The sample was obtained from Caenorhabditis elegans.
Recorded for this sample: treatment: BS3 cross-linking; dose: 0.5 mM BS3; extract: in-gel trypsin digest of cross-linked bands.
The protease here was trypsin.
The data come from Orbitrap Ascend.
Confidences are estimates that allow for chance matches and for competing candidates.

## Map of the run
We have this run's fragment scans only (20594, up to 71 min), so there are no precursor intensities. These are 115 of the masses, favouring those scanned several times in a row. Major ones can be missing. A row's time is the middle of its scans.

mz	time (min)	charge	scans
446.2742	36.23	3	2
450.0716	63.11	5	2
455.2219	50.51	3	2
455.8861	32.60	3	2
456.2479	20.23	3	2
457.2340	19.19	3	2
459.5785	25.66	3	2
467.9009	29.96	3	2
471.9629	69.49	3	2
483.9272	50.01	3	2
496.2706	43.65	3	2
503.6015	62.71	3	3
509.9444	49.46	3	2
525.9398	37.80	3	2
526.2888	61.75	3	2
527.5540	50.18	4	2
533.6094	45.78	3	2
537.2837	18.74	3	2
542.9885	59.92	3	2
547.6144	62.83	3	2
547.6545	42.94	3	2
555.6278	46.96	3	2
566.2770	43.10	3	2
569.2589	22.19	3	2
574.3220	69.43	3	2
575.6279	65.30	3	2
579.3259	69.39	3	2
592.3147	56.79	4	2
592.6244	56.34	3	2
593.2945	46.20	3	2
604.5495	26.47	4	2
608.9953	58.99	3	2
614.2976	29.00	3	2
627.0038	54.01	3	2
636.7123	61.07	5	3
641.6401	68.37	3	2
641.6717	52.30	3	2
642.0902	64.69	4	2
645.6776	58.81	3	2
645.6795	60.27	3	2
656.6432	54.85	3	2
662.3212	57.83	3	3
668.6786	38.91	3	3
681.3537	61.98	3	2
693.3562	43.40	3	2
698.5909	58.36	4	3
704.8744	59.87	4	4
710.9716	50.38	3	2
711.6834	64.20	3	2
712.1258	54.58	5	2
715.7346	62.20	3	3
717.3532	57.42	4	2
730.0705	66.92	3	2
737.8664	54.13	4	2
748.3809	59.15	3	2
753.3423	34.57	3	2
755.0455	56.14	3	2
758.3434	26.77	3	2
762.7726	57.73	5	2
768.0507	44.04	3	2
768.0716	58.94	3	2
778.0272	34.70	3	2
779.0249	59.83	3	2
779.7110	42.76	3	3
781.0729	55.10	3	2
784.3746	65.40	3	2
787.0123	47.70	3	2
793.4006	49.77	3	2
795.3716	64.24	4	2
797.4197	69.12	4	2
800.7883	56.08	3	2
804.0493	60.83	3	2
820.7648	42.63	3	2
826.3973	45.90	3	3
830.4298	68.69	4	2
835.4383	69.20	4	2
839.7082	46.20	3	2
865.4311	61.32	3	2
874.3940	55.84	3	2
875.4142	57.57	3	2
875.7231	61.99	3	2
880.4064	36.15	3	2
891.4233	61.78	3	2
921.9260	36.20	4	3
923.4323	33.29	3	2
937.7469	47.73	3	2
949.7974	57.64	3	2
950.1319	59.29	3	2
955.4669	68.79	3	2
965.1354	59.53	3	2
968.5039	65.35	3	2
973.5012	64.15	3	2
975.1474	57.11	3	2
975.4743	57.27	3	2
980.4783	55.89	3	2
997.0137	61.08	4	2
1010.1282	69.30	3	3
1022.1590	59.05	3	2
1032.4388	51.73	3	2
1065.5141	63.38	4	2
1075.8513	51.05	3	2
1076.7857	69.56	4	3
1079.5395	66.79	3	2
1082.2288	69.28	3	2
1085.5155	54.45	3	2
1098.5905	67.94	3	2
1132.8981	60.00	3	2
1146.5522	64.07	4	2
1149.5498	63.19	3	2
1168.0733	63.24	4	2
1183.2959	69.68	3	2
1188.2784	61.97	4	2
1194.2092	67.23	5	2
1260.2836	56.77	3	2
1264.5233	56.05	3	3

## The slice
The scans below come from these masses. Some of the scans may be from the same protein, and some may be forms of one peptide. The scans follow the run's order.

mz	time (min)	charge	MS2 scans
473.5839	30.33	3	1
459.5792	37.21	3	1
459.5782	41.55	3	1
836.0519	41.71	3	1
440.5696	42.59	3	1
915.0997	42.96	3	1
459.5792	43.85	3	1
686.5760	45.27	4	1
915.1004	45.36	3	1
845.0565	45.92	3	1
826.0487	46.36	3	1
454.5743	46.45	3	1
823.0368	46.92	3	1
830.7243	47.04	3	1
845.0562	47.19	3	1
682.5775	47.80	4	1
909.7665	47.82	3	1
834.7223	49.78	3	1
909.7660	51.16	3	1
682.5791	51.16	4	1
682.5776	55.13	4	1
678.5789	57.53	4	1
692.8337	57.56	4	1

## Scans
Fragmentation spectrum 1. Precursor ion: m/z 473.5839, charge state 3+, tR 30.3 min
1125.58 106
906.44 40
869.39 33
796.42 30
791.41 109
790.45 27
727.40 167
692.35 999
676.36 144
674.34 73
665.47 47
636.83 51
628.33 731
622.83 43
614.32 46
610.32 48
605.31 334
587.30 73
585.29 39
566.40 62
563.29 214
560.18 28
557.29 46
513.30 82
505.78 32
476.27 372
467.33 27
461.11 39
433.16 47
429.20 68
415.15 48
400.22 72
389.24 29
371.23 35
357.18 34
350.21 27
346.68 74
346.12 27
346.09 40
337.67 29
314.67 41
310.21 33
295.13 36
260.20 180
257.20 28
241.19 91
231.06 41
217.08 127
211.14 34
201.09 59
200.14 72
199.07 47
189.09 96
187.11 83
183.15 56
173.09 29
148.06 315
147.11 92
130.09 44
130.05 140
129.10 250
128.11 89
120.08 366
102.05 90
Labelled peaks: 147.11 -> y_1 +K | 260.20 -> y_2 +L | 389.24 -> y_3 +E | 476.27 -> y_4 +S | 605.31 -> y_5 +E | 692.35 -> y_6 +S | 346.68 -> y_6^2 | 791.41 -> y_7 +V | 906.44 -> y_8 +D | 200.14 -> b_2 +AK | 400.22 -> b_4 +AE | 513.30 -> b_5 +L | 628.33 -> b_6 +D | 314.67 -> b_6^2 | 727.40 -> b_7 +V | 636.83 -> b_12^2 | 129.10 -> y_1-18 | 130.09 -> y_1-17 | 371.23 -> y_3-18 | 587.30 -> y_5-18 | 674.34 -> y_6-18 | 337.67 -> y_6-18^2 | 796.42 -> b_8-18 | 173.09 -> int. AE-28 | 187.11 -> int. VS | 189.09 -> int. SE-28 | 199.07 -> int. SE-18 | 201.09 -> int. AE | 217.08 -> int. SE | 346.12 -> int. ESE | 429.20 -> int. AELD | 433.16 -> int. SESE | 102.05 -> imm(E)
Matches: {"AKAELDVSESELK": "99%"}
Looks chimeric with: KKPIVVDDDDFE/3 at m/z 473.90, with 148.06 -> y_1 | 257.20 -> b_2 | 295.13 -> y_2 | 467.33 -> b_4 | 566.40 -> b_5 | 665.47 -> b_6 | 1125.58 -> b_10

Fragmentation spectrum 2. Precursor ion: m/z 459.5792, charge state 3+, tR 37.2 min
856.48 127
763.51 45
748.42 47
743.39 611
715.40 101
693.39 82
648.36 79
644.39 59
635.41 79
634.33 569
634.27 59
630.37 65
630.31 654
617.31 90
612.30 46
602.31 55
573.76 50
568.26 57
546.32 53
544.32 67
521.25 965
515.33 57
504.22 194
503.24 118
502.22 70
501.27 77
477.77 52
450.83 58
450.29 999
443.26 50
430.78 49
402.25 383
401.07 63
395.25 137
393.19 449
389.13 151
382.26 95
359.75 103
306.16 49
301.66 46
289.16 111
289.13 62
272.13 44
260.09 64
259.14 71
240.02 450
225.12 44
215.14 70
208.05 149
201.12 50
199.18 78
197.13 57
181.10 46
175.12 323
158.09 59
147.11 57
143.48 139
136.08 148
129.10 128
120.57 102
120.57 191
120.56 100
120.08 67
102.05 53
Labelled peaks: 175.12 -> y_1 +R | 306.16 -> y_2 +M | 393.19 -> y_3 +S | 521.25 -> y_4 +Q | 634.33 -> y_5 +L | 501.27 -> b_4 | 630.31 -> b_5 +E | 743.39 -> b_6 +L | 856.48 -> b_7 +L | 158.09 -> y_1-17 | 289.13 -> y_2-17 | 503.24 -> y_4-18 | 504.22 -> y_4-17 | 617.31 -> y_5-17 | 612.30 -> b_5-18 | 602.31 -> a_5 | 715.40 -> a_6 | 201.12 -> int. LS | 260.09 -> int. SD[Carbamidomethyl] | 389.13 -> int. SD[Carbamidomethyl]E | 502.22 -> int. LSD[Carbamidomethyl]E | 102.05 -> imm(E)
Matches: {"KLSD[Carbamidomethyl]ELLQSMR": "60%", "KLSDE[Carbamidomethyl]LLQSMR": "5%", "K[Carbamidomethyl]LSDELLQSMR": "5%"}

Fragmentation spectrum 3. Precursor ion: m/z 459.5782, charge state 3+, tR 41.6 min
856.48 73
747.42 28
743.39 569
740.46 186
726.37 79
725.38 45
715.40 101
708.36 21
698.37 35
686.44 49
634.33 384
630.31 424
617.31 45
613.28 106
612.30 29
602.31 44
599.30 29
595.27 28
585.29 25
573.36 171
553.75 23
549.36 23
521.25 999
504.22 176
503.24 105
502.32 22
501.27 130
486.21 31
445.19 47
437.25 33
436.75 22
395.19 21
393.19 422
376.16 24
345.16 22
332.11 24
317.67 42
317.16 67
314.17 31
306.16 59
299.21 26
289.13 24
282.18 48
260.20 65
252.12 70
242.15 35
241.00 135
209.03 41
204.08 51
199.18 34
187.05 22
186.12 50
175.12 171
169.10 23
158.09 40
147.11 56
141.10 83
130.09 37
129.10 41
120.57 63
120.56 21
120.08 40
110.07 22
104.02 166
Labelled peaks: 175.12 -> y_1 +R | 306.16 -> y_2 +M | 393.19 -> y_3 +S | 521.25 -> y_4 +Q | 634.33 -> y_5 +L | 317.67 -> y_5^2 | 747.42 -> y_6 +L | 186.12 -> b_1 +[Carbamidomethyl]-K | 299.21 -> b_2 +L | 501.27 -> b_4 +SD | 630.31 -> b_5 +E | 743.39 -> b_6 +L | 856.48 -> b_7 +L | 158.09 -> y_1-17 | 289.13 -> y_2-17 | 376.16 -> y_3-17 | 503.24 -> y_4-18 | 504.22 -> y_4-17 | 252.12 -> y_4-18^2 | 617.31 -> y_5-17 | 282.18 -> b_2-17 | 141.10 -> b_2-18^2 | 612.30 -> b_5-18 | 613.28 -> b_5-17 | 725.38 -> b_6-18 | 726.37 -> b_6-17 | 602.31 -> a_5 | 715.40 -> a_6 | 242.15 -> int. LQ | 332.11 -> int. SDE | 445.19 -> int. LSDE
Matches: {"[Carbamidomethyl]-KLSDELLQSMR": "55%", "K[Carbamidomethyl]LSDELLQSMR": "35%"}

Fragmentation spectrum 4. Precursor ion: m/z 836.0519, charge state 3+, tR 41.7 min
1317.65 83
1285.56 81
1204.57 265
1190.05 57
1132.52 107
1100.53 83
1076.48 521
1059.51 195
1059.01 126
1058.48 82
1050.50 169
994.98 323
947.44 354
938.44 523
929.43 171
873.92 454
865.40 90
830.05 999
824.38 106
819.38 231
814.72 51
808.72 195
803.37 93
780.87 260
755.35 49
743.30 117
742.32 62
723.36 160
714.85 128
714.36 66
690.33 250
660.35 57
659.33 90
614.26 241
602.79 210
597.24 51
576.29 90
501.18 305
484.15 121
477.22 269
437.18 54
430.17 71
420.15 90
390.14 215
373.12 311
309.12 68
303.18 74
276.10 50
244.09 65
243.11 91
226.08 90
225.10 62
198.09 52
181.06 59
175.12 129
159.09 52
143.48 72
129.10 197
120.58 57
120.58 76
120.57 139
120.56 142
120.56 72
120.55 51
Labelled peaks: 175.12 -> y_1 +R | 303.18 -> y_2 +Q | 477.22 -> y_3 +C[Propionamide] | 576.29 -> y_4 +V | 690.33 -> y_5 +N | 819.38 -> y_6 +E | 947.44 -> y_7 +Q | 1076.48 -> y_8 +E | 1204.57 -> y_9 +K | 602.79 -> y_9^2 | 1317.65 -> y_10 +L | 659.33 -> y_10^2 | 723.36 -> y_11^2 +Q | 780.87 -> y_12^2 +D | 873.92 -> y_13^2 +W | 938.44 -> y_14^2 +E | 994.98 -> y_15^2 +L | 1059.01 -> y_16^2 +Q | 1132.52 -> y_17^2 +M[Oxidation] | 755.35 -> y_17^3 | 243.11 -> b_2 +QN | 390.14 -> b_3 +M[Oxidation] | 929.43 -> y_7-18 | 714.36 -> y_11-18^2 | 714.85 -> y_11-17^2 | 865.40 -> y_13-17^2 | 1050.50 -> y_16-17^2 | 1100.53 -> y_17-64^2 | 225.10 -> b_2-18 | 226.08 -> b_2-17 | 373.12 -> b_3-17 | 501.18 -> b_4-17 | 614.26 -> b_5-17 | 742.32 -> b_6-18 | 743.30 -> b_6-17 | 1285.56 -> b_10-17 | 814.72 -> precursor-64^3 | 830.05 -> precursor-18^3 | 244.09 -> int. DQ | 276.10 -> int. M[Oxidation]Q | 430.17 -> int. WDQ | 159.09 -> imm(W) | 1059.51 -> y_16^2 13C
Matches: {"QNM[Oxidation]QLEWDQLKEQENVC[Propionamide]QR": "90%"}

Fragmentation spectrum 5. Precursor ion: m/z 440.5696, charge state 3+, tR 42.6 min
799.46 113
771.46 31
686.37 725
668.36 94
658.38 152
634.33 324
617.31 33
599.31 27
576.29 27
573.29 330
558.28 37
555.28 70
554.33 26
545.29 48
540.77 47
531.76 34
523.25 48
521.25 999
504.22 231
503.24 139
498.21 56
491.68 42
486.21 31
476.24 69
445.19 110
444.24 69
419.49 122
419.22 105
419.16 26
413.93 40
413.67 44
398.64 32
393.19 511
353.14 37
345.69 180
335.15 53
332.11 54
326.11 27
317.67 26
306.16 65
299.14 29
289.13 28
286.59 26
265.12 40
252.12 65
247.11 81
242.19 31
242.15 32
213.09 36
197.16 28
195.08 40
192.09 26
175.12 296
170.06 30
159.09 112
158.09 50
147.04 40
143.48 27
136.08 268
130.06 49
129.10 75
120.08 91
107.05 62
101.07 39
Labelled peaks: 175.12 -> y_1 +R | 306.16 -> y_2 +M | 393.19 -> y_3 +S | 521.25 -> y_4 +Q | 634.33 -> y_5 +L | 317.67 -> y_5^2 | 242.19 -> b_2 +KL | 444.24 -> b_4 +SD | 573.29 -> b_5 +E | 686.37 -> b_6 +L | 799.46 -> b_7 +L | 158.09 -> y_1-17 | 289.13 -> y_2-17 | 503.24 -> y_4-18 | 504.22 -> y_4-17 | 252.12 -> y_4-18^2 | 617.31 -> y_5-17 | 555.28 -> b_5-18 | 668.36 -> b_6-18 | 545.29 -> a_5 | 658.38 -> a_6 | 771.46 -> a_7 | 242.15 -> int. LQ | 332.11 -> int. SDE | 445.19 -> int. LSDE | 101.07 -> imm(Q)
Matches: {"KLSDELLQSMR": "99%"}

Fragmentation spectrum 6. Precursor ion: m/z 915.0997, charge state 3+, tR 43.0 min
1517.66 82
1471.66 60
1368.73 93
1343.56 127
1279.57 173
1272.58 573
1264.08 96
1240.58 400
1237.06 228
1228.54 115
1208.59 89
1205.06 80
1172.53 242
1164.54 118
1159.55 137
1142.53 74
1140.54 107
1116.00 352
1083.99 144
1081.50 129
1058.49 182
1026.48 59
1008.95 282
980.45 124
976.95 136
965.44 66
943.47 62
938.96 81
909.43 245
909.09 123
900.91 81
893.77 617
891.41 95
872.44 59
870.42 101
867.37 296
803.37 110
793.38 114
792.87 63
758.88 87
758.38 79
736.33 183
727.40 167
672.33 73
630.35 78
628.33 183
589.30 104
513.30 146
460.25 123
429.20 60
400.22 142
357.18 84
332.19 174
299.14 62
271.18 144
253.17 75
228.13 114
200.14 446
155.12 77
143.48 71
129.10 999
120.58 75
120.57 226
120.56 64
Compared with scan 1, the neutral mass is about 1324.55 Da heavier. Shared peaks include scan 1's b_2, b_4, b_5, b_6 and b_7. Shifted by that mass, divided by the ion's charge: scan 1's y_1 to 1471.66 (y_12 here), y_6^2 to 1008.95 (y_17^2 here).
Labelled peaks: 332.19 -> y_3 +GQK | 460.25 -> y_4 +Q | 589.30 -> y_5 +E | 736.33 -> y_6 +M[Oxidation] | 867.37 -> y_7 +M | 980.45 -> y_8 +I | 1081.50 -> y_9 +T | 1228.54 -> y_10 +M[Oxidation] | 1343.56 -> y_11 +D | 1471.66 -> y_12 +K | 792.87 -> y_13^2 +L | 900.91 -> y_15^2 +SE | 965.44 -> y_16^2 +E | 1008.95 -> y_17^2 +S | 1058.49 -> y_18^2 +V | 1116.00 -> y_19^2 +D | 1172.53 -> y_20^2 +L | 1237.06 -> y_21^2 +E | 1272.58 -> y_22^2 +A | 200.14 -> b_2 +AK | 271.18 -> b_3 +A | 400.22 -> b_4 +E | 513.30 -> b_5 +L | 628.33 -> b_6 +D | 727.40 -> b_7 +V | 943.47 -> b_9 +SE | 1159.55 -> b_11 +SE | 758.38 -> b_14^2 +LKD | 938.96 -> b_17^2 +M[Oxidation]TI | 1142.53 -> b_20^2 +MM[Oxidation]E | 129.10 -> y_1-18 | 672.33 -> y_6-64 | 803.37 -> y_7-64 | 1164.54 -> y_10-64 | 1279.57 -> y_11-64 | 976.95 -> y_17-64^2 | 1026.48 -> y_18-64^2 | 1083.99 -> y_19-64^2 | 1140.54 -> y_20-64^2 | 1205.06 -> y_21-64^2 | 1240.58 -> y_22-64^2 | 1264.08 -> y_22-17^2 | 253.17 -> b_3-18 | 893.77 -> precursor-64^3 | 909.09 -> precursor-18^3 | 909.43 -> precursor-17^3 | 429.20 -> int. AELD | 758.88 -> b_14^2 13C | 793.38 -> y_13^2 13C
Matches: {"AKAELDVSESELKDM[Oxidation]TIMM[Oxidation]EQGQK": "85%", "AKAELDVSESELKDM[Oxidation]TIM[Oxidation]MEQGQK": "15%"}

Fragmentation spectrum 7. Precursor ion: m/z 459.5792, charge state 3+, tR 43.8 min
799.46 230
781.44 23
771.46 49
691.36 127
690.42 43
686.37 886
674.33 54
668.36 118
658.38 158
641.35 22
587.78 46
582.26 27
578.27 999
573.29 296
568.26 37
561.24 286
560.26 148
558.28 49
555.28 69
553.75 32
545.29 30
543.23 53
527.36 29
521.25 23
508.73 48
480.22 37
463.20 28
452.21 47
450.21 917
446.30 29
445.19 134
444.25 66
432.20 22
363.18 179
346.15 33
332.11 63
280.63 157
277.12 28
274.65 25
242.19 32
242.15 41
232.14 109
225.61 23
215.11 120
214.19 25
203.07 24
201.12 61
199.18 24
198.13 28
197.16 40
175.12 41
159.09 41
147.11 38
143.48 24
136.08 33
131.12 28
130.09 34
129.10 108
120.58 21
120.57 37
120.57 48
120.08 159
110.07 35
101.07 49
Relative to scan 5, the neutral mass is about 57.03 Da heavier. Recurring here: scan 5's b_2, b_4, b_5, b_6, b_7 and y_1. Shifted by that mass: scan 5's y_2 to 363.18, y_3 to 450.21, y_4 to 578.27, y_5 to 691.36.
Labelled peaks: 175.12 -> y_1 +R | 363.18 -> y_2 +M[Carbamidomethyl] | 450.21 -> y_3 +S | 225.61 -> y_3^2 | 578.27 -> y_4 +Q | 691.36 -> y_5 +L | 242.19 -> b_2 +KL | 444.25 -> b_4 +SD | 573.29 -> b_5 +E | 686.37 -> b_6 +L | 799.46 -> b_7 +L | 346.15 -> y_2-17 | 432.20 -> y_3-18 | 560.26 -> y_4-18 | 561.24 -> y_4-17 | 280.63 -> y_4-18^2 | 674.33 -> y_5-17 | 555.28 -> b_5-18 | 668.36 -> b_6-18 | 781.44 -> b_7-18 | 214.19 -> a_2 | 545.29 -> a_5 | 658.38 -> a_6 | 771.46 -> a_7 | 201.12 -> int. LS | 203.07 -> int. SD | 242.15 -> int. LQ | 332.11 -> int. SDE | 445.19 -> int. LSDE | 101.07 -> imm(Q)
Matches: {"KLSDELLQSM[Carbamidomethyl]R": "55%"}

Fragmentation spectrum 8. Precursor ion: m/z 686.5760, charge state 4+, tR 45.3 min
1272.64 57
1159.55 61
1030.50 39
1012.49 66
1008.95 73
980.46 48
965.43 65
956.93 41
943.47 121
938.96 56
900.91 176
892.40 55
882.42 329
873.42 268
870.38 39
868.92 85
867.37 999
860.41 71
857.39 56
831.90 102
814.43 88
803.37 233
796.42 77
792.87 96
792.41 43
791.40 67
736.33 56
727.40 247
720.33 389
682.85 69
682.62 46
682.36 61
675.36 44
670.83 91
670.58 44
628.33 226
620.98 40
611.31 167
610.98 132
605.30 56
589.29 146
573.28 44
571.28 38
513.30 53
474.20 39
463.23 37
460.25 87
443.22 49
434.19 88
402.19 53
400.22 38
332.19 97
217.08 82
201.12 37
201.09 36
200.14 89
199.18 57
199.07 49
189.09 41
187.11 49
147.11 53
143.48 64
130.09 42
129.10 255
Same neutral mass as scan 6, at another charge, but 2 min later. A modification may sit on another residue here, which would move the fragments between the two sites. Recurring here: scan 6's y_3, y_4, y_5, y_7, y_8, y_15^2, y_16^2 and y_17^2.
Labelled peaks: 147.11 -> y_1 +K | 332.19 -> y_3 +GQ | 460.25 -> y_4 +Q | 589.29 -> y_5 +E | 720.33 -> y_6 +M | 867.37 -> y_7 +M[Oxidation] | 434.19 -> y_7^2 | 980.46 -> y_8 +I | 736.33 -> y_12^2 | 857.39 -> y_14^2 +EL | 900.91 -> y_15^2 +S | 965.43 -> y_16^2 +E | 1008.95 -> y_17^2 +S | 200.14 -> b_2 +AK | 400.22 -> b_4 +AE | 513.30 -> b_5 +L | 628.33 -> b_6 +D | 727.40 -> b_7 +V | 814.43 -> b_8 +S | 943.47 -> b_9 +E | 1030.50 -> b_10 +S | 1159.55 -> b_11 +E | 1272.64 -> b_12 +L | 831.90 -> b_15^2 +KDM[Oxidation] | 882.42 -> b_16^2 +T | 938.96 -> b_17^2 +I | 1012.49 -> b_18^2 +M[Oxidation] | 129.10 -> y_1-18 | 130.09 -> y_1-17 | 443.22 -> y_4-17 | 571.28 -> y_5-18 | 803.37 -> y_7-64 | 402.19 -> y_7-64^2 | 868.92 -> y_15-64^2 | 892.40 -> y_15-17^2 | 796.42 -> b_8-18 | 463.23 -> b_9-18^2 | 873.42 -> b_16-18^2 | 670.58 -> precursor-64^4 | 187.11 -> int. VS | 189.09 -> int. SE-28 | 199.07 -> int. SE-18 | 201.09 -> int. AE | 217.08 -> int. SE | 670.83 -> precursor-64^4 13C
Matches: {"AKAELDVSESELKDM[Oxidation]TIM[Oxidation]MEQGQK": "85%", "AKAELDVSESELKDM[Oxidation]TIMM[Oxidation]EQGQK": "10%"}

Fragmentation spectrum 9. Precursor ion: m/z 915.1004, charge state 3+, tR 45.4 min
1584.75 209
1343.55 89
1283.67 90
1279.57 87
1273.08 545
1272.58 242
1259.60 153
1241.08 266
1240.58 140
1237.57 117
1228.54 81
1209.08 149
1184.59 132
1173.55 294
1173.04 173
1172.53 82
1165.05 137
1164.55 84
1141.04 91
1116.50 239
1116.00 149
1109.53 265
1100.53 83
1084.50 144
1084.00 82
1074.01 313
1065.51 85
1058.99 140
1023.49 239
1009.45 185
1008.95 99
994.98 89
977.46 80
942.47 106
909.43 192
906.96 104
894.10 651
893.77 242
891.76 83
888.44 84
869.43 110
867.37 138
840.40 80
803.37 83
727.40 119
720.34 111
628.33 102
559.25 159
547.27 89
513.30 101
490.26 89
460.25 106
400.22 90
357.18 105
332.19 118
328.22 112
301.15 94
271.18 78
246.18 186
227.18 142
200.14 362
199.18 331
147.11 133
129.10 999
The same precursor as scan 6, but 2 min later. A modification may sit on another residue here, which would move the fragments between the two sites. The peaks in common include that scan's y_3, y_4, y_7, y_10, y_11, y_17^2, y_19^2 and y_22^2.
Labelled peaks: 147.11 -> y_1 +K | 332.19 -> y_3 +GQ | 460.25 -> y_4 +Q | 720.34 -> y_6 +ME | 867.37 -> y_7 +M[Oxidation] | 1228.54 -> y_10 +M[Oxidation]TI | 1343.55 -> y_11 +D | 1584.75 -> y_13 +LK | 1008.95 -> y_17^2 | 1116.00 -> y_19^2 +DV | 1272.58 -> y_22^2 +AEL | 200.14 -> b_2 +AK | 271.18 -> b_3 +A | 400.22 -> b_4 +E | 513.30 -> b_5 +L | 628.33 -> b_6 +D | 727.40 -> b_7 +V | 129.10 -> y_1-18 | 803.37 -> y_7-64 | 1279.57 -> y_11-64 | 1084.00 -> y_19-64^2 | 1240.58 -> y_22-64^2 | 893.77 -> precursor-64^3 | 909.43 -> precursor-17^3 | 894.10 -> precursor-64^3 13C | 1009.45 -> y_17^2 13C | 1084.50 -> y_19-64^2 13C | 1116.50 -> y_19^2 13C | 1241.08 -> y_22-64^2 13C | 1273.08 -> y_22^2 13C
Matches: {"AKAELDVSESELKDM[Oxidation]TIM[Oxidation]MEQGQK": "95%"}

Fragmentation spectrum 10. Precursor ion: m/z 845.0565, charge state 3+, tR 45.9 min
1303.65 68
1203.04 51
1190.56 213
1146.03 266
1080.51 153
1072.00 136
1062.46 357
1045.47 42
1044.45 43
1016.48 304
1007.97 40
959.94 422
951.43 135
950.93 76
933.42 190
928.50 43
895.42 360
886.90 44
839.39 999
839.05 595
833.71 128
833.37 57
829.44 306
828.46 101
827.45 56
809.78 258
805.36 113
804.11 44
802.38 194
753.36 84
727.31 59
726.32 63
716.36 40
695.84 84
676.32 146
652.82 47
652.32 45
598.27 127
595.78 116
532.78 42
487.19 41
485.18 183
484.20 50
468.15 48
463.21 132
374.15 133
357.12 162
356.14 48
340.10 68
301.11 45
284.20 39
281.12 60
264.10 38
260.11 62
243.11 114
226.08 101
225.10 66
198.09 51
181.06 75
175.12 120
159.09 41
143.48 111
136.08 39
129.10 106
Relative to scan 4, the neutral mass is about 27.01 Da heavier. The peaks in common include that scan's b_2 and y_1. Shifted by that mass, divided by the ion's charge: that scan's y_17^2 to 1146.03.
Labelled peaks: 175.12 -> y_1 +R | 463.21 -> y_3 +C[Carbamidomethyl]Q | 676.32 -> y_5 +NV | 805.36 -> y_6 +E | 933.42 -> y_7 +Q | 1062.46 -> y_8 +E | 1190.56 -> y_9 +K | 595.78 -> y_9^2 | 1303.65 -> y_10 +L | 652.32 -> y_10^2 | 716.36 -> y_11^2 +Q | 802.38 -> y_12^2 +D[Carbamidomethyl] | 895.42 -> y_13^2 +W | 959.94 -> y_14^2 +E | 1016.48 -> y_15^2 +L | 1080.51 -> y_16^2 +Q | 1146.03 -> y_17^2 +M | 1203.04 -> y_18^2 +N | 243.11 -> b_2 +QN | 374.15 -> b_3 +M | 1044.45 -> y_8-18 | 886.90 -> y_13-17^2 | 950.93 -> y_14-18^2 | 951.43 -> y_14-17^2 | 1007.97 -> y_15-17^2 | 1072.00 -> y_16-17^2 | 225.10 -> b_2-18 | 226.08 -> b_2-17 | 356.14 -> b_3-18 | 357.12 -> b_3-17 | 484.20 -> b_4-18 | 485.18 -> b_4-17 | 598.27 -> b_5-17 | 726.32 -> b_6-18 | 727.31 -> b_6-17 | 839.05 -> precursor-18^3 | 839.39 -> precursor-17^3 | 260.11 -> int. MQ | 301.11 -> int. D[Carbamidomethyl]Q | 487.19 -> int. WD[Carbamidomethyl]Q | 159.09 -> imm(W) | 652.82 -> y_10^2 13C
Matches: {"QNMQLEWD[Carbamidomethyl]QLKEQENVC[Carbamidomethyl]QR": "90%"}

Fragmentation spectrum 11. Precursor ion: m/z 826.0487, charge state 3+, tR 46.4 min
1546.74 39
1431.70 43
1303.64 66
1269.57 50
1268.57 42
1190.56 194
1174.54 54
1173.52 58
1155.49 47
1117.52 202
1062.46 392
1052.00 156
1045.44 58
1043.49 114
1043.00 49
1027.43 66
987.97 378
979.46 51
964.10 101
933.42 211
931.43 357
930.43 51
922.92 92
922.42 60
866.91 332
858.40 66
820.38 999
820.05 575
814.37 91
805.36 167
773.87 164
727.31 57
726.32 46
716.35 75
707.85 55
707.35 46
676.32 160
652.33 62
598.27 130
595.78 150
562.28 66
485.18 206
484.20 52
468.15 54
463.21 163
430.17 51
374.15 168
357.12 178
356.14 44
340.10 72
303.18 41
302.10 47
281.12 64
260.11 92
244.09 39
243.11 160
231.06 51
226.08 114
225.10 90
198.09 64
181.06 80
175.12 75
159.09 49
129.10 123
Relative to scan 10, this peptide measures about 57.02 Da lighter. Recurring here: that scan's y_6, y_7, y_8, y_9, y_9^2, y_10, y_10^2 and y_11^2. Moved by the same mass, divided by the ion's charge: scan 10's y_12^2 to 773.87, y_13^2 to 866.91, y_14^2 to 931.43, y_15^2 to 987.97, y_16^2 to 1052.00.
Labelled peaks: 175.12 -> y_1 +R | 303.18 -> y_2 +Q | 463.21 -> y_3 +C[Carbamidomethyl] | 562.28 -> y_4 +V | 676.32 -> y_5 +N | 805.36 -> y_6 +E | 933.42 -> y_7 +Q | 1062.46 -> y_8 +E | 1190.56 -> y_9 +K | 595.78 -> y_9^2 | 1303.64 -> y_10 +L | 652.33 -> y_10^2 | 1431.70 -> y_11 +Q | 716.35 -> y_11^2 | 1546.74 -> y_12 +D | 773.87 -> y_12^2 | 866.91 -> y_13^2 +W | 931.43 -> y_14^2 +E | 987.97 -> y_15^2 +L | 1052.00 -> y_16^2 +Q | 1117.52 -> y_17^2 +M | 1174.54 -> y_18^2 +N | 243.11 -> b_2 +QN | 374.15 -> b_3 +M | 1045.44 -> b_8 | 707.85 -> b_11^2 +QLK | 707.35 -> y_11-18^2 | 858.40 -> y_13-17^2 | 922.42 -> y_14-18^2 | 922.92 -> y_14-17^2 | 979.46 -> y_15-17^2 | 1043.00 -> y_16-18^2 | 1043.49 -> y_16-17^2 | 225.10 -> b_2-18 | 226.08 -> b_2-17 | 356.14 -> b_3-18 | 357.12 -> b_3-17 | 484.20 -> b_4-18 | 485.18 -> b_4-17 | 598.27 -> b_5-17 | 726.32 -> b_6-18 | 727.31 -> b_6-17 | 1027.43 -> b_8-18 | 1155.49 -> b_9-18 | 1268.57 -> b_10-18 | 820.05 -> precursor-18^3 | 820.38 -> precursor-17^3 | 244.09 -> int. DQ | 260.11 -> int. MQ | 430.17 -> int. WDQ | 159.09 -> imm(W) | 1269.57 -> b_10-18 13C
Matches: {"QNMQLEWDQLKEQENVC[Carbamidomethyl]QR": "99%"}

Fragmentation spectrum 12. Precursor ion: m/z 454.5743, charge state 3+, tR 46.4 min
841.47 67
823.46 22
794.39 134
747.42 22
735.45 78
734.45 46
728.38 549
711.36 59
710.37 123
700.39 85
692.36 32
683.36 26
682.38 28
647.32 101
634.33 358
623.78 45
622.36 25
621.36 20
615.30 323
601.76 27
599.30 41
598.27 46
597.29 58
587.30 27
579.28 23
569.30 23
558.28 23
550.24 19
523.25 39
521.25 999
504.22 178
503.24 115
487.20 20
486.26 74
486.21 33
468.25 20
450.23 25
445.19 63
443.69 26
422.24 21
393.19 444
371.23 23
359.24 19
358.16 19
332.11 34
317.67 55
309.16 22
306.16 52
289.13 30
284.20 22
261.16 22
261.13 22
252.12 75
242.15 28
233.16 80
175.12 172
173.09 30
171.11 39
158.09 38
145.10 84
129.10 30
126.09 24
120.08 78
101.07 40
Relative to scan 5, the neutral mass is about 42.01 Da heavier. The peaks in common include scan 5's y_1, y_2, y_3, y_4, y_5 and y_5^2. Shifted by that mass: scan 5's b_2 to 284.20, b_4 to 486.26, b_5 to 615.30, b_6 to 728.38, b_7 to 841.47.
Labelled peaks: 175.12 -> y_1 +R | 306.16 -> y_2 +M | 393.19 -> y_3 +S | 521.25 -> y_4 +Q | 261.13 -> y_4^2 | 634.33 -> y_5 +L | 317.67 -> y_5^2 | 747.42 -> y_6 +L | 171.11 -> b_1 +[Acetyl]-K | 284.20 -> b_2 +L | 371.23 -> b_3 +S | 486.26 -> b_4 +D | 615.30 -> b_5 +E | 728.38 -> b_6 +L | 841.47 -> b_7 +L | 158.09 -> y_1-17 | 289.13 -> y_2-17 | 503.24 -> y_4-18 | 504.22 -> y_4-17 | 252.12 -> y_4-18^2 | 309.16 -> y_5-17^2 | 587.30 -> y_10-18^2 | 468.25 -> b_4-18 | 597.29 -> b_5-18 | 598.27 -> b_5-17 | 710.37 -> b_6-18 | 823.46 -> b_7-18 | 700.39 -> a_6 | 242.15 -> int. LQ | 332.11 -> int. SDE | 445.19 -> int. LSDE | 101.07 -> imm(Q)
Matches: {"[Acetyl]-KLSDELLQSMR": "85%"}

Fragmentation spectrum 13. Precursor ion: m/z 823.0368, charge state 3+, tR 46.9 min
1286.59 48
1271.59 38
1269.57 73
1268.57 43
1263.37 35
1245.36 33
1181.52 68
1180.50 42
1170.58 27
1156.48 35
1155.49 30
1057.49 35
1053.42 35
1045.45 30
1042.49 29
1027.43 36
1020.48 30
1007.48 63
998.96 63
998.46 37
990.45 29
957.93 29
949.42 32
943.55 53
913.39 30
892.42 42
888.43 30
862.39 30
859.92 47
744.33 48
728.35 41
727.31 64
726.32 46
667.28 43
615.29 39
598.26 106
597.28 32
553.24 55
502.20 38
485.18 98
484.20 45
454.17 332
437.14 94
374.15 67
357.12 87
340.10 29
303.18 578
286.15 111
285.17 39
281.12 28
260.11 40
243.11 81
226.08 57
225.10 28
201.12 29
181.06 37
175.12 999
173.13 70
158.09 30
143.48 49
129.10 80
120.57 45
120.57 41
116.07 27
Compared with scan 11, the neutral mass is about 9.04 Da lighter. Recurring here: scan 11's b_2, b_3, b_8, y_1 and y_2. Shifted by that mass: that scan's y_3 to 454.17, y_4 to 553.24, y_5 to 667.28, y_8 to 1053.42, y_9 to 1181.52.
Labelled peaks: 175.12 -> y_1 +R | 303.18 -> y_2 +Q | 454.17 -> y_3 +C[Trioxidation] | 553.24 -> y_4 +V | 667.28 -> y_5 +N | 1053.42 -> y_8 +EQE | 1181.52 -> y_9 +K | 862.39 -> y_13^2 | 243.11 -> b_2 +QN | 374.15 -> b_3 +M | 502.20 -> b_4 +Q | 615.29 -> b_5 +L | 744.33 -> b_6 +E | 1045.45 -> b_8 +WD | 1286.59 -> b_10 +QL | 957.93 -> b_15^2 | 1007.48 -> b_16^2 +V | 158.09 -> y_1-17 | 285.17 -> y_2-18 | 286.15 -> y_2-17 | 437.14 -> y_3-17 | 225.10 -> b_2-18 | 226.08 -> b_2-17 | 357.12 -> b_3-17 | 484.20 -> b_4-18 | 485.18 -> b_4-17 | 597.28 -> b_5-18 | 598.26 -> b_5-17 | 726.32 -> b_6-18 | 727.31 -> b_6-17 | 913.39 -> b_7-17 | 1027.43 -> b_8-18 | 1155.49 -> b_9-18 | 1156.48 -> b_9-17 | 1268.57 -> b_10-18 | 1269.57 -> b_10-17 | 949.42 -> b_15-17^2 | 998.46 -> b_16-18^2 | 998.96 -> b_16-17^2 | 260.11 -> int. MQ
Matches: {"QNMQLEWDQLKEQENVC[Trioxidation]QR": "90%"}

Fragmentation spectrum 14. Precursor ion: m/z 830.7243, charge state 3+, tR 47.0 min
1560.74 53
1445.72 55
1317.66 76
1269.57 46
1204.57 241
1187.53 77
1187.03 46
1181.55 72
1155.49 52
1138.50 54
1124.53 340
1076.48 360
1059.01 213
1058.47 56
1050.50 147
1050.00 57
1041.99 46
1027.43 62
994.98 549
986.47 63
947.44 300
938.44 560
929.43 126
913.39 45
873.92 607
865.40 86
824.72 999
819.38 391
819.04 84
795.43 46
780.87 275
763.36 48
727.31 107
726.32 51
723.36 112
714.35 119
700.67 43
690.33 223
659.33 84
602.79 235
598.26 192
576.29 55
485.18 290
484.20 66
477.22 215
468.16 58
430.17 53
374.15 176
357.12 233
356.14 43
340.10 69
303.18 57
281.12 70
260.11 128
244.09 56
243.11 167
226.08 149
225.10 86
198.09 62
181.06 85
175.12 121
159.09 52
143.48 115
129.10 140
Relative to scan 11, the neutral mass is about 14.03 Da heavier. Shared peaks include scan 11's b_2, b_3, y_1 and y_2. Shifted by that mass: scan 11's y_3 to 477.22, y_4 to 576.29, y_5 to 690.33, y_6 to 819.38, y_7 to 947.44.
Labelled peaks: 175.12 -> y_1 +R | 303.18 -> y_2 +Q | 477.22 -> y_3 +C[Propionamide] | 576.29 -> y_4 +V | 690.33 -> y_5 +N | 819.38 -> y_6 +E | 947.44 -> y_7 +Q | 1076.48 -> y_8 +E | 1204.57 -> y_9 +K | 602.79 -> y_9^2 | 1317.66 -> y_10 +L | 659.33 -> y_10^2 | 1445.72 -> y_11 +Q | 723.36 -> y_11^2 | 1560.74 -> y_12 +D | 780.87 -> y_12^2 | 873.92 -> y_13^2 +W | 938.44 -> y_14^2 +E | 994.98 -> y_15^2 +L | 1059.01 -> y_16^2 +Q | 1124.53 -> y_17^2 +M | 1181.55 -> y_18^2 +N | 243.11 -> b_2 +QN | 374.15 -> b_3 +M | 929.43 -> y_7-18 | 1058.47 -> y_8-18 | 865.40 -> y_13-17^2 | 986.47 -> y_15-17^2 | 1050.00 -> y_16-18^2 | 1050.50 -> y_16-17^2 | 225.10 -> b_2-18 | 226.08 -> b_2-17 | 356.14 -> b_3-18 | 357.12 -> b_3-17 | 484.20 -> b_4-18 | 485.18 -> b_4-17 | 598.26 -> b_5-17 | 726.32 -> b_6-18 | 727.31 -> b_6-17 | 913.39 -> b_7-17 | 1027.43 -> b_8-18 | 1155.49 -> b_9-18 | 763.36 -> b_12-18^2 | 824.72 -> precursor-18^3 | 244.09 -> int. DQ | 260.11 -> int. MQ | 430.17 -> int. WDQ | 159.09 -> imm(W)
Matches: {"QNMQLEWDQLKEQENVC[Propionamide]QR": "90%"}

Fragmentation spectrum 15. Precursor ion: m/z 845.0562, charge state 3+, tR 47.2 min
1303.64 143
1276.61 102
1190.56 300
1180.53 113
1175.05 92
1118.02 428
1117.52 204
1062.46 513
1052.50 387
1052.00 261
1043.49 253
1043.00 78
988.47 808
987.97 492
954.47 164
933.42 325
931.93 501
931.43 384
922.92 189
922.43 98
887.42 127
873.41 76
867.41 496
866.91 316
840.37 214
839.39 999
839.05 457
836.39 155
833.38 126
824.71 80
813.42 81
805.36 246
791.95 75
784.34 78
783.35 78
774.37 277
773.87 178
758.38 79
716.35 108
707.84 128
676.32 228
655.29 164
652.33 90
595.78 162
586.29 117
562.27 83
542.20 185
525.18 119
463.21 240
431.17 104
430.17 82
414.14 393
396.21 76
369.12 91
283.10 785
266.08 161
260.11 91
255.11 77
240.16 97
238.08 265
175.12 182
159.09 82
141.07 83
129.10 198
Labelled peaks: nothing assigned
Matches: unassigned

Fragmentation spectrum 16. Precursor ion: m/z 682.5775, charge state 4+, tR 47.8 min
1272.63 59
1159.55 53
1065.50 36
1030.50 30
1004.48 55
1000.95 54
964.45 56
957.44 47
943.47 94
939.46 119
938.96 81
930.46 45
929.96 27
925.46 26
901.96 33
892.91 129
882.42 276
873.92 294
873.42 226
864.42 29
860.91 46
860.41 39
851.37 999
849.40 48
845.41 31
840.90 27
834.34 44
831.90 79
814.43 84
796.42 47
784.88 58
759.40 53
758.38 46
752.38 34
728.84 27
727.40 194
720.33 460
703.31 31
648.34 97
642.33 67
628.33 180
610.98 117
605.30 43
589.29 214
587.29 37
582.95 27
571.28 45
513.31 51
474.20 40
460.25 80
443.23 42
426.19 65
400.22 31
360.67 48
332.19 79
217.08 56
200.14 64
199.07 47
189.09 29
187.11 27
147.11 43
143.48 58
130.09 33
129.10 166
Compared with scan 8, the neutral mass is about 15.99 Da lighter. Shared peaks include that scan's b_15^2, b_16^2, b_17^2, y_1, y_3, y_4, y_5 and y_6. Moved by the same mass, divided by the ion's charge: that scan's b_18^2 to 1004.48, y_7 to 851.37, y_7^2 to 426.19, y_14^2 to 849.40, y_15^2 to 892.91.
Labelled peaks: 147.11 -> y_1 +K | 332.19 -> y_3 +GQ | 460.25 -> y_4 +Q | 589.29 -> y_5 +E | 720.33 -> y_6 +M | 360.67 -> y_6^2 | 851.37 -> y_7 +M | 426.19 -> y_7^2 | 1065.50 -> y_9 +TI | 784.88 -> y_13^2 | 849.40 -> y_14^2 +E | 892.91 -> y_15^2 +S | 957.44 -> y_16^2 +E | 1000.95 -> y_17^2 +S | 200.14 -> b_2 +AK | 400.22 -> b_4 +AE | 513.31 -> b_5 +L | 628.33 -> b_6 +D | 727.40 -> b_7 +V | 814.43 -> b_8 +S | 943.47 -> b_9 +E | 1030.50 -> b_10 +S | 1159.55 -> b_11 +E | 1272.63 -> b_12 +L | 758.38 -> b_14^2 +KD | 831.90 -> b_15^2 +M[Oxidation] | 882.42 -> b_16^2 +T | 938.96 -> b_17^2 +I | 1004.48 -> b_18^2 +M | 129.10 -> y_1-18 | 130.09 -> y_1-17 | 443.23 -> y_4-17 | 703.31 -> y_6-17 | 834.34 -> y_7-17 | 860.91 -> y_15-64^2 | 796.42 -> b_8-18 | 925.46 -> b_9-18 | 873.42 -> b_16-18^2 | 929.96 -> b_17-18^2 | 187.11 -> int. VS | 189.09 -> int. SE-28 | 199.07 -> int. SE-18 | 217.08 -> int. SE | 873.92 -> b_16-18^2 13C | 930.46 -> b_17-18^2 13C | 939.46 -> b_17^2 13C
Matches: {"AKAELDVSESELKDM[Oxidation]TIMMEQGQK": "99%"}

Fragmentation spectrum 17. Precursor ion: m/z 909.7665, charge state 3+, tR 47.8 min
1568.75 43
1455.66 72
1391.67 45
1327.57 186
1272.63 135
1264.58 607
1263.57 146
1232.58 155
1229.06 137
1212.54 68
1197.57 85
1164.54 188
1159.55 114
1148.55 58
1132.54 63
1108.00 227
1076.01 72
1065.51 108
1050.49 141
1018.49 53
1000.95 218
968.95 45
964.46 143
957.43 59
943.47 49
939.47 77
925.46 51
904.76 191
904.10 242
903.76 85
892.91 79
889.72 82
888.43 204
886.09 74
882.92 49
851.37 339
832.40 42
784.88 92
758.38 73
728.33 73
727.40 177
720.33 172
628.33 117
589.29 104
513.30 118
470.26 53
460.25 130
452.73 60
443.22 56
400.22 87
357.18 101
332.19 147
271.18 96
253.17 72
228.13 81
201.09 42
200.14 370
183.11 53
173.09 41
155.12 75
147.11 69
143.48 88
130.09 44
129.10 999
The same neutral mass as scan 16, at another charge and at about the same time. The peaks in common include scan 16's y_5, y_6, y_7, y_9, y_13^2, y_15^2, y_16^2 and y_17^2.
Labelled peaks: 147.11 -> y_1 +K | 332.19 -> y_3 +GQ | 460.25 -> y_4 +Q | 589.29 -> y_5 +E | 720.33 -> y_6 +M | 851.37 -> y_7 +M | 964.46 -> y_8 +I | 1065.51 -> y_9 +T | 1212.54 -> y_10 +M[Oxidation] | 1327.57 -> y_11 +D | 1455.66 -> y_12 +K | 728.33 -> y_12^2 | 1568.75 -> y_13 +L | 784.88 -> y_13^2 | 892.91 -> y_15^2 +SE | 957.43 -> y_16^2 +E | 1000.95 -> y_17^2 +S | 1050.49 -> y_18^2 +V | 1108.00 -> y_19^2 +D | 1164.54 -> y_20^2 +L | 1229.06 -> y_21^2 +E | 1264.58 -> y_22^2 +A | 886.09 -> y_23^3 +K | 200.14 -> b_2 +AK | 271.18 -> b_3 +A | 400.22 -> b_4 +E | 513.30 -> b_5 +L | 628.33 -> b_6 +D | 727.40 -> b_7 +V | 943.47 -> b_9 +SE | 1159.55 -> b_11 +SE | 1272.63 -> b_12 +L | 758.38 -> b_14^2 +KD | 129.10 -> y_1-18 | 130.09 -> y_1-17 | 443.22 -> y_4-17 | 1148.55 -> y_10-64 | 1263.57 -> y_11-64 | 1391.67 -> y_12-64 | 968.95 -> y_17-64^2 | 1018.49 -> y_18-64^2 | 1076.01 -> y_19-64^2 | 1132.54 -> y_20-64^2 | 1232.58 -> y_22-64^2 | 183.11 -> b_2-17 | 253.17 -> b_3-18 | 925.46 -> b_9-18 | 888.43 -> precursor-64^3 | 903.76 -> precursor-18^3 | 904.10 -> precursor-17^3 | 173.09 -> int. AE-28 | 201.09 -> int. AE
Matches: {"AKAELDVSESELKDM[Oxidation]TIMMEQGQK": "99%"}

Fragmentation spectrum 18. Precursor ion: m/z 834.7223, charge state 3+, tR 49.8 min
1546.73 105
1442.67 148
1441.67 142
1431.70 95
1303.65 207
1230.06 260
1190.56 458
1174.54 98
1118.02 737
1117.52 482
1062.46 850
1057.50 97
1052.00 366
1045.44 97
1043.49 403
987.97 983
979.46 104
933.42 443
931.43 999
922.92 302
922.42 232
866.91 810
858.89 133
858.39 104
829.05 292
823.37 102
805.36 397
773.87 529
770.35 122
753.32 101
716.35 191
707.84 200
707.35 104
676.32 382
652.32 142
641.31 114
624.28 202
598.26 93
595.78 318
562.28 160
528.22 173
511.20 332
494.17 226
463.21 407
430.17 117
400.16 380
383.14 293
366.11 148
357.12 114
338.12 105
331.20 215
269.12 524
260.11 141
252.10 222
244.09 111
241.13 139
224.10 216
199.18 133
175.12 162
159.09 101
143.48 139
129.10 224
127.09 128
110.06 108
Against scan 11, the neutral mass is about 26.02 Da heavier. Recurring here: that scan's y_12, y_12^2, y_13^2, y_14^2, y_15^2, y_16^2, y_17^2 and y_18^2. Moved by the same mass: that scan's b_2 to 269.12, b_3 to 400.16.
Labelled peaks: 175.12 -> y_1 +R | 463.21 -> y_3 +C[Carbamidomethyl]Q | 562.28 -> y_4 +V | 676.32 -> y_5 +N | 805.36 -> y_6 +E | 933.42 -> y_7 +Q | 1062.46 -> y_8 +E | 1190.56 -> y_9 +K | 595.78 -> y_9^2 | 1303.65 -> y_10 +L | 652.32 -> y_10^2 | 1431.70 -> y_11 +Q | 716.35 -> y_11^2 | 1546.73 -> y_12 +D | 773.87 -> y_12^2 | 866.91 -> y_13^2 +W | 931.43 -> y_14^2 +E | 987.97 -> y_15^2 +L | 1052.00 -> y_16^2 +Q | 1117.52 -> y_17^2 +M | 1174.54 -> y_18^2 +N | 269.12 -> b_2 +[Delta:H(2)C(2)]-QN | 400.16 -> b_3 +M | 528.22 -> b_4 +Q | 641.31 -> b_5 +L | 770.35 -> b_6 +E | 1045.44 -> y_8-17 | 707.35 -> y_11-18^2 | 707.84 -> y_11-17^2 | 858.39 -> y_13-17^2 | 922.42 -> y_14-18^2 | 922.92 -> y_14-17^2 | 979.46 -> y_15-17^2 | 1043.49 -> y_16-17^2 | 252.10 -> b_2-17 | 383.14 -> b_3-17 | 511.20 -> b_4-17 | 624.28 -> b_5-17 | 753.32 -> b_6-17 | 127.09 -> a_1 | 241.13 -> a_2 | 829.05 -> precursor-17^3 | 244.09 -> int. DQ | 260.11 -> int. MQ | 430.17 -> int. WDQ | 159.09 -> imm(W) | 858.89 -> y_13-17^2 13C | 1118.02 -> y_17^2 13C
Matches: {"[Delta:H(2)C(2)]-QNMQLEWDQLKEQENVC[Carbamidomethyl]QR": "65%"}

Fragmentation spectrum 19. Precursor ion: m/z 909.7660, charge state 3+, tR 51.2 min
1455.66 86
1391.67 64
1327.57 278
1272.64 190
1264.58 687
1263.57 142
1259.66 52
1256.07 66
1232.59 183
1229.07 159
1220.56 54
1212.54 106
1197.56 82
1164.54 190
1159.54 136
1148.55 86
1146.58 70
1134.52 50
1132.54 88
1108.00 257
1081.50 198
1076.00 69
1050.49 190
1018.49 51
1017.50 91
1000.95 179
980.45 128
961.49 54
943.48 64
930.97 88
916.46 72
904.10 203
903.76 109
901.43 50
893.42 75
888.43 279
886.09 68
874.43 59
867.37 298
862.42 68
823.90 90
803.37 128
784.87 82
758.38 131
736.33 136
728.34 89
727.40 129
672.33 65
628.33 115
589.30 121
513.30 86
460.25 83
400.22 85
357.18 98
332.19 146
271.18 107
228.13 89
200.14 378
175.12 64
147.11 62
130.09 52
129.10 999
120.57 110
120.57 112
The same precursor as scan 17, but 3 min later. A modification may sit on another residue here, which would move the fragments between the two sites. The peaks in common include scan 17's y_13^2, y_17^2, y_18^2, y_19^2, y_20^2, y_21^2, y_22^2 and y_23^3.
Labelled peaks: 147.11 -> y_1 +K | 332.19 -> y_3 +GQ | 460.25 -> y_4 +Q | 589.30 -> y_5 +E | 736.33 -> y_6 +M[Oxidation] | 867.37 -> y_7 +M | 980.45 -> y_8 +I | 1081.50 -> y_9 +T | 1212.54 -> y_10 +M | 1327.57 -> y_11 +D | 1455.66 -> y_12 +K | 728.34 -> y_12^2 | 784.87 -> y_13^2 +L | 1000.95 -> y_17^2 | 1050.49 -> y_18^2 +V | 1108.00 -> y_19^2 +D | 1164.54 -> y_20^2 +L | 1229.07 -> y_21^2 +E | 1264.58 -> y_22^2 +A | 886.09 -> y_23^3 +K | 200.14 -> b_2 +AK | 271.18 -> b_3 +A | 400.22 -> b_4 +E | 513.30 -> b_5 +L | 628.33 -> b_6 +D | 727.40 -> b_7 +V | 943.48 -> b_9 +SE | 1159.54 -> b_11 +SE | 1272.64 -> b_12 +L | 758.38 -> b_14^2 +KD | 823.90 -> b_15^2 +M | 874.43 -> b_16^2 +T | 930.97 -> b_17^2 +I | 1134.52 -> b_20^2 +MM[Oxidation]E | 129.10 -> y_1-18 | 130.09 -> y_1-17 | 672.33 -> y_6-64 | 803.37 -> y_7-64 | 916.46 -> y_8-64 | 1017.50 -> y_9-64 | 1148.55 -> y_10-64 | 1263.57 -> y_11-64 | 1391.67 -> y_12-64 | 1018.49 -> y_18-64^2 | 1076.00 -> y_19-64^2 | 1132.54 -> y_20-64^2 | 1232.59 -> y_22-64^2 | 1256.07 -> y_22-17^2 | 888.43 -> precursor-64^3 | 903.76 -> precursor-18^3 | 904.10 -> precursor-17^3
Matches: {"AKAELDVSESELKDMTIMM[Oxidation]EQGQK": "95%"}

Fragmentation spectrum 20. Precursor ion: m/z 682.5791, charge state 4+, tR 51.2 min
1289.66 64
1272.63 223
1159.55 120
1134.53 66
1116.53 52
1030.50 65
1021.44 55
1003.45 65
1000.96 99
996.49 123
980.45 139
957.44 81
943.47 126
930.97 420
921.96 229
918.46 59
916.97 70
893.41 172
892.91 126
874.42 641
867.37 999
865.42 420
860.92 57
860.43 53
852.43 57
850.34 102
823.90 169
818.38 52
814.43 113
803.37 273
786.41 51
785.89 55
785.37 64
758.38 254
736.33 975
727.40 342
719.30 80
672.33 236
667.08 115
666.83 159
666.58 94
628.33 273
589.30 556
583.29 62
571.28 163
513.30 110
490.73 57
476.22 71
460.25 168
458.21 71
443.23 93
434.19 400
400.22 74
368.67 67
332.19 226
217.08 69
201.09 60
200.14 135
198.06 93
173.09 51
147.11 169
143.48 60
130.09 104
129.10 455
Same precursor as scan 16, but 3 min later. A modification may sit on another residue here, which would move the fragments between the two sites. The peaks in common include that scan's b_14^2, y_1, y_3, y_4, y_5, y_15^2, y_16^2 and y_17^2.
Labelled peaks: 147.11 -> y_1 +K | 332.19 -> y_3 +GQ | 460.25 -> y_4 +Q | 589.30 -> y_5 +E | 736.33 -> y_6 +M[Oxidation] | 368.67 -> y_6^2 | 867.37 -> y_7 +M | 434.19 -> y_7^2 | 980.45 -> y_8 +I | 490.73 -> y_8^2 | 892.91 -> y_15^2 | 957.44 -> y_16^2 +E | 1000.96 -> y_17^2 +S | 200.14 -> b_2 +AK | 400.22 -> b_4 +AE | 513.30 -> b_5 +L | 628.33 -> b_6 +D | 727.40 -> b_7 +V | 814.43 -> b_8 +S | 943.47 -> b_9 +E | 1030.50 -> b_10 +S | 1159.55 -> b_11 +E | 1272.63 -> b_12 +L | 758.38 -> b_14^2 +KD | 823.90 -> b_15^2 +M | 874.42 -> b_16^2 +T | 583.29 -> b_16^3 | 930.97 -> b_17^2 +I | 996.49 -> b_18^2 +M | 1134.53 -> b_20^2 +M[Oxidation]E | 818.38 -> b_22^3 +QG | 129.10 -> y_1-18 | 130.09 -> y_1-17 | 443.23 -> y_4-17 | 571.28 -> y_5-18 | 672.33 -> y_6-64 | 719.30 -> y_6-17 | 803.37 -> y_7-64 | 850.34 -> y_7-17 | 865.42 -> b_16-18^2 | 921.96 -> b_17-18^2 | 666.58 -> precursor-64^4 | 173.09 -> int. AE-28 | 201.09 -> int. AE | 217.08 -> int. SE | 476.22 -> int. KDMT | 666.83 -> precursor-64^4 13C | 667.08 -> precursor-64^4 13C2 | 893.41 -> y_15^2 13C
Matches: {"AKAELDVSESELKDMTIMM[Oxidation]EQGQK": "99%"}

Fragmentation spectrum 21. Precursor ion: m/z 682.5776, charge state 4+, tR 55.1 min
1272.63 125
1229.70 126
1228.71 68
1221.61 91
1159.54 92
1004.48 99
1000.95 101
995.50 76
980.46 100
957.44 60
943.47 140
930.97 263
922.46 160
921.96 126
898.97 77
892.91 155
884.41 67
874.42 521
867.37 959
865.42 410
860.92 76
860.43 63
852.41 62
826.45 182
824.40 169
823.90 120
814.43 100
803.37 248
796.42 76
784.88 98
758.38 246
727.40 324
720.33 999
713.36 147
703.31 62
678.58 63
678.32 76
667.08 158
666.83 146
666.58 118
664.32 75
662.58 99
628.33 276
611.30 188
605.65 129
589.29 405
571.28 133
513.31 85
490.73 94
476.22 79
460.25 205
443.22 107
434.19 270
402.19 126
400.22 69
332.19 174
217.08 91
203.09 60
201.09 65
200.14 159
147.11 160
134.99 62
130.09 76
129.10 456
The same precursor as scan 16, but 7 min later. A modification may sit on another residue here, which would move the fragments between the two sites. The peaks in common include scan 16's y_3, y_4, y_5, y_6, y_13^2, y_15^2, y_16^2 and y_17^2.
Labelled peaks: 147.11 -> y_1 +K | 332.19 -> y_3 +GQ | 460.25 -> y_4 +Q | 589.29 -> y_5 +E | 720.33 -> y_6 +M | 867.37 -> y_7 +M[Oxidation] | 434.19 -> y_7^2 | 980.46 -> y_8 +I | 490.73 -> y_8^2 | 784.88 -> y_13^2 | 892.91 -> y_15^2 +SE | 957.44 -> y_16^2 +E | 1000.95 -> y_17^2 +S | 200.14 -> b_2 +AK | 400.22 -> b_4 +AE | 513.31 -> b_5 +L | 628.33 -> b_6 +D | 727.40 -> b_7 +V | 814.43 -> b_8 +S | 943.47 -> b_9 +E | 1159.54 -> b_11 +SE | 1272.63 -> b_12 +L | 758.38 -> b_14^2 +KD | 823.90 -> b_15^2 +M | 874.42 -> b_16^2 +T | 930.97 -> b_17^2 +I | 1004.48 -> b_18^2 +M[Oxidation] | 129.10 -> y_1-18 | 130.09 -> y_1-17 | 443.22 -> y_4-17 | 571.28 -> y_5-18 | 703.31 -> y_6-17 | 803.37 -> y_7-64 | 402.19 -> y_7-64^2 | 860.92 -> y_15-64^2 | 611.30 -> b_6-17 | 796.42 -> b_8-18 | 865.42 -> b_16-18^2 | 921.96 -> b_17-18^2 | 922.46 -> b_17-17^2 | 666.58 -> precursor-64^4 | 678.32 -> precursor-17^4 | 201.09 -> int. AE | 217.08 -> int. SE | 476.22 -> int. KDMT | 666.83 -> precursor-64^4 13C | 667.08 -> precursor-64^4 13C2 | 678.58 -> precursor-17^4 13C | 824.40 -> b_15^2 13C
Matches: {"AKAELDVSESELKDMTIM[Oxidation]MEQGQK": "99%"}

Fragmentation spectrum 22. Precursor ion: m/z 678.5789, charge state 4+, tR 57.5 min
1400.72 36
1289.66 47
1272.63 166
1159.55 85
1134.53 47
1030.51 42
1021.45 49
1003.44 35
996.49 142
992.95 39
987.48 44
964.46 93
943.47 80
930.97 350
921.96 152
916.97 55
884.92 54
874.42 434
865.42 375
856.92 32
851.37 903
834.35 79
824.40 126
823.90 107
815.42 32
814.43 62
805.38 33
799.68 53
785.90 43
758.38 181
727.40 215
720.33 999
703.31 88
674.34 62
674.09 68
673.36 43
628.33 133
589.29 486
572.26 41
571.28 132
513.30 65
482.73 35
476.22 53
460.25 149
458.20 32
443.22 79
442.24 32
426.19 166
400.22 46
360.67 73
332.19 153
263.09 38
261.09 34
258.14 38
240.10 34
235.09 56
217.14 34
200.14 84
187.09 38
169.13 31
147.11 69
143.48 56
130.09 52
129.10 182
Against scan 19, the neutral mass is about 15.99 Da lighter. Shared peaks include scan 19's b_14^2, b_15^2, b_16^2, b_17^2, y_1, y_3, y_4 and y_5. Shifted by that mass, divided by the ion's charge: that scan's y_6 to 720.33, y_7 to 851.37, y_8 to 964.46, y_17^2 to 992.95.
Labelled peaks: 147.11 -> y_1 +K | 332.19 -> y_3 +GQ | 460.25 -> y_4 +Q | 589.29 -> y_5 +E | 720.33 -> y_6 +M | 360.67 -> y_6^2 | 851.37 -> y_7 +M | 426.19 -> y_7^2 | 964.46 -> y_8 +I | 482.73 -> y_8^2 | 884.92 -> y_15^2 | 992.95 -> y_17^2 +SE | 200.14 -> b_2 +AK | 400.22 -> b_4 +AE | 513.30 -> b_5 +L | 628.33 -> b_6 +D | 727.40 -> b_7 +V | 814.43 -> b_8 +S | 943.47 -> b_9 +E | 1030.51 -> b_10 +S | 1159.55 -> b_11 +E | 1272.63 -> b_12 +L | 1400.72 -> b_13 +K | 758.38 -> b_14^2 +D | 823.90 -> b_15^2 +M | 874.42 -> b_16^2 +T | 930.97 -> b_17^2 +I | 996.49 -> b_18^2 +M | 129.10 -> y_1-18 | 130.09 -> y_1-17 | 258.14 -> y_2-17 | 442.24 -> y_4-18 | 443.22 -> y_4-17 | 571.28 -> y_5-18 | 572.26 -> y_5-17 | 703.31 -> y_6-17 | 834.35 -> y_7-17 | 865.42 -> b_16-18^2 | 921.96 -> b_17-18^2 | 987.48 -> b_18-18^2 | 235.09 -> int. MM-28 | 261.09 -> int. ME | 263.09 -> int. MM | 476.22 -> int. KDMT | 824.40 -> b_15^2 13C
Matches: {"AKAELDVSESELKDMTIMMEQGQK": "99%"}

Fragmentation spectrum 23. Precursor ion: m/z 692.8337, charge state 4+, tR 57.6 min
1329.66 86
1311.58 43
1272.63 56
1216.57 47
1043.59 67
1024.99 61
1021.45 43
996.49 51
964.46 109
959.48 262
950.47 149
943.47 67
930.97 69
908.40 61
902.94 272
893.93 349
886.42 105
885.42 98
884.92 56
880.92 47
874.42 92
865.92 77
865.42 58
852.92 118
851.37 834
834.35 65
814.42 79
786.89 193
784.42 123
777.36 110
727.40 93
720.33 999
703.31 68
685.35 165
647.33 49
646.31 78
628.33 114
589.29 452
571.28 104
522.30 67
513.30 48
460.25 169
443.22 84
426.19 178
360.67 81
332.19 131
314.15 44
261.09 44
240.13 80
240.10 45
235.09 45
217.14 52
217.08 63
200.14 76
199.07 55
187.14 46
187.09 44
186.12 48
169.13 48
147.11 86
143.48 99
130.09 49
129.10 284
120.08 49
Labelled peaks: nothing assigned
Matches: no confident match

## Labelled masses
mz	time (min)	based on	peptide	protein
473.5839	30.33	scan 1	AKAELDVSESELK	dpy-27
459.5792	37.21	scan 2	KLSD[Carbamidomethyl]ELLQSMR (uncertain)	dpy-27, if the peptide is right
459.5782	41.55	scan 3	[Carbamidomethyl]-KLSDELLQSMR (site uncertain)	dpy-27
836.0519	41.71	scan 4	QNM[Oxidation]QLEWDQLKEQENVC[Propionamide]QR	dpy-27
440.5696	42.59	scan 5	KLSDELLQSMR	dpy-27
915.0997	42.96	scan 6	AKAELDVSESELKDM[Oxidation]TIMM[Oxidation]EQGQK (site uncertain)	dpy-27
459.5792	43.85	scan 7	KLSDELLQSM[Carbamidomethyl]R (uncertain)	dpy-27, if the peptide is right
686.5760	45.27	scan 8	AKAELDVSESELKDM[Oxidation]TIM[Oxidation]MEQGQK (site uncertain)	dpy-27
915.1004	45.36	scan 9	AKAELDVSESELKDM[Oxidation]TIM[Oxidation]MEQGQK	dpy-27
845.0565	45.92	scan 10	QNMQLEWD[Carbamidomethyl]QLKEQENVC[Carbamidomethyl]QR	dpy-27
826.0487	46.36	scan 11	QNMQLEWDQLKEQENVC[Carbamidomethyl]QR	dpy-27
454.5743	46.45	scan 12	[Acetyl]-KLSDELLQSMR	dpy-27
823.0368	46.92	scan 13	QNMQLEWDQLKEQENVC[Trioxidation]QR	dpy-27
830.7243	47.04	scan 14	QNMQLEWDQLKEQENVC[Propionamide]QR	dpy-27
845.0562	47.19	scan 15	unknown	-
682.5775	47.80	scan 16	AKAELDVSESELKDM[Oxidation]TIMMEQGQK	dpy-27
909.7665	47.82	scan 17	AKAELDVSESELKDM[Oxidation]TIMMEQGQK	dpy-27
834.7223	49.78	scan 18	[Delta:H(2)C(2)]-QNMQLEWDQLKEQENVC[Carbamidomethyl]QR (uncertain)	dpy-27, if the peptide is right
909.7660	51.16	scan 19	AKAELDVSESELKDMTIMM[Oxidation]EQGQK	dpy-27
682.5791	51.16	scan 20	AKAELDVSESELKDMTIMM[Oxidation]EQGQK	dpy-27
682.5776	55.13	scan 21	AKAELDVSESELKDMTIM[Oxidation]MEQGQK	dpy-27
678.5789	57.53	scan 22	AKAELDVSESELKDMTIMMEQGQK	dpy-27
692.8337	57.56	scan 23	unknown	-

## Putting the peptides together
- Scans 1, 3, 4, 5, 6, 8, 9, 10, 11, 12, 13, 14, 16, 17, 19, 20, 21 and 22: 4 peptides of Chromosome condensation protein dpy-27 (dpy-27, P48996). These scans cover residues 449-467 and 493-527 of its 1469 residues. Scans 2, 7 and 18 may belong here too.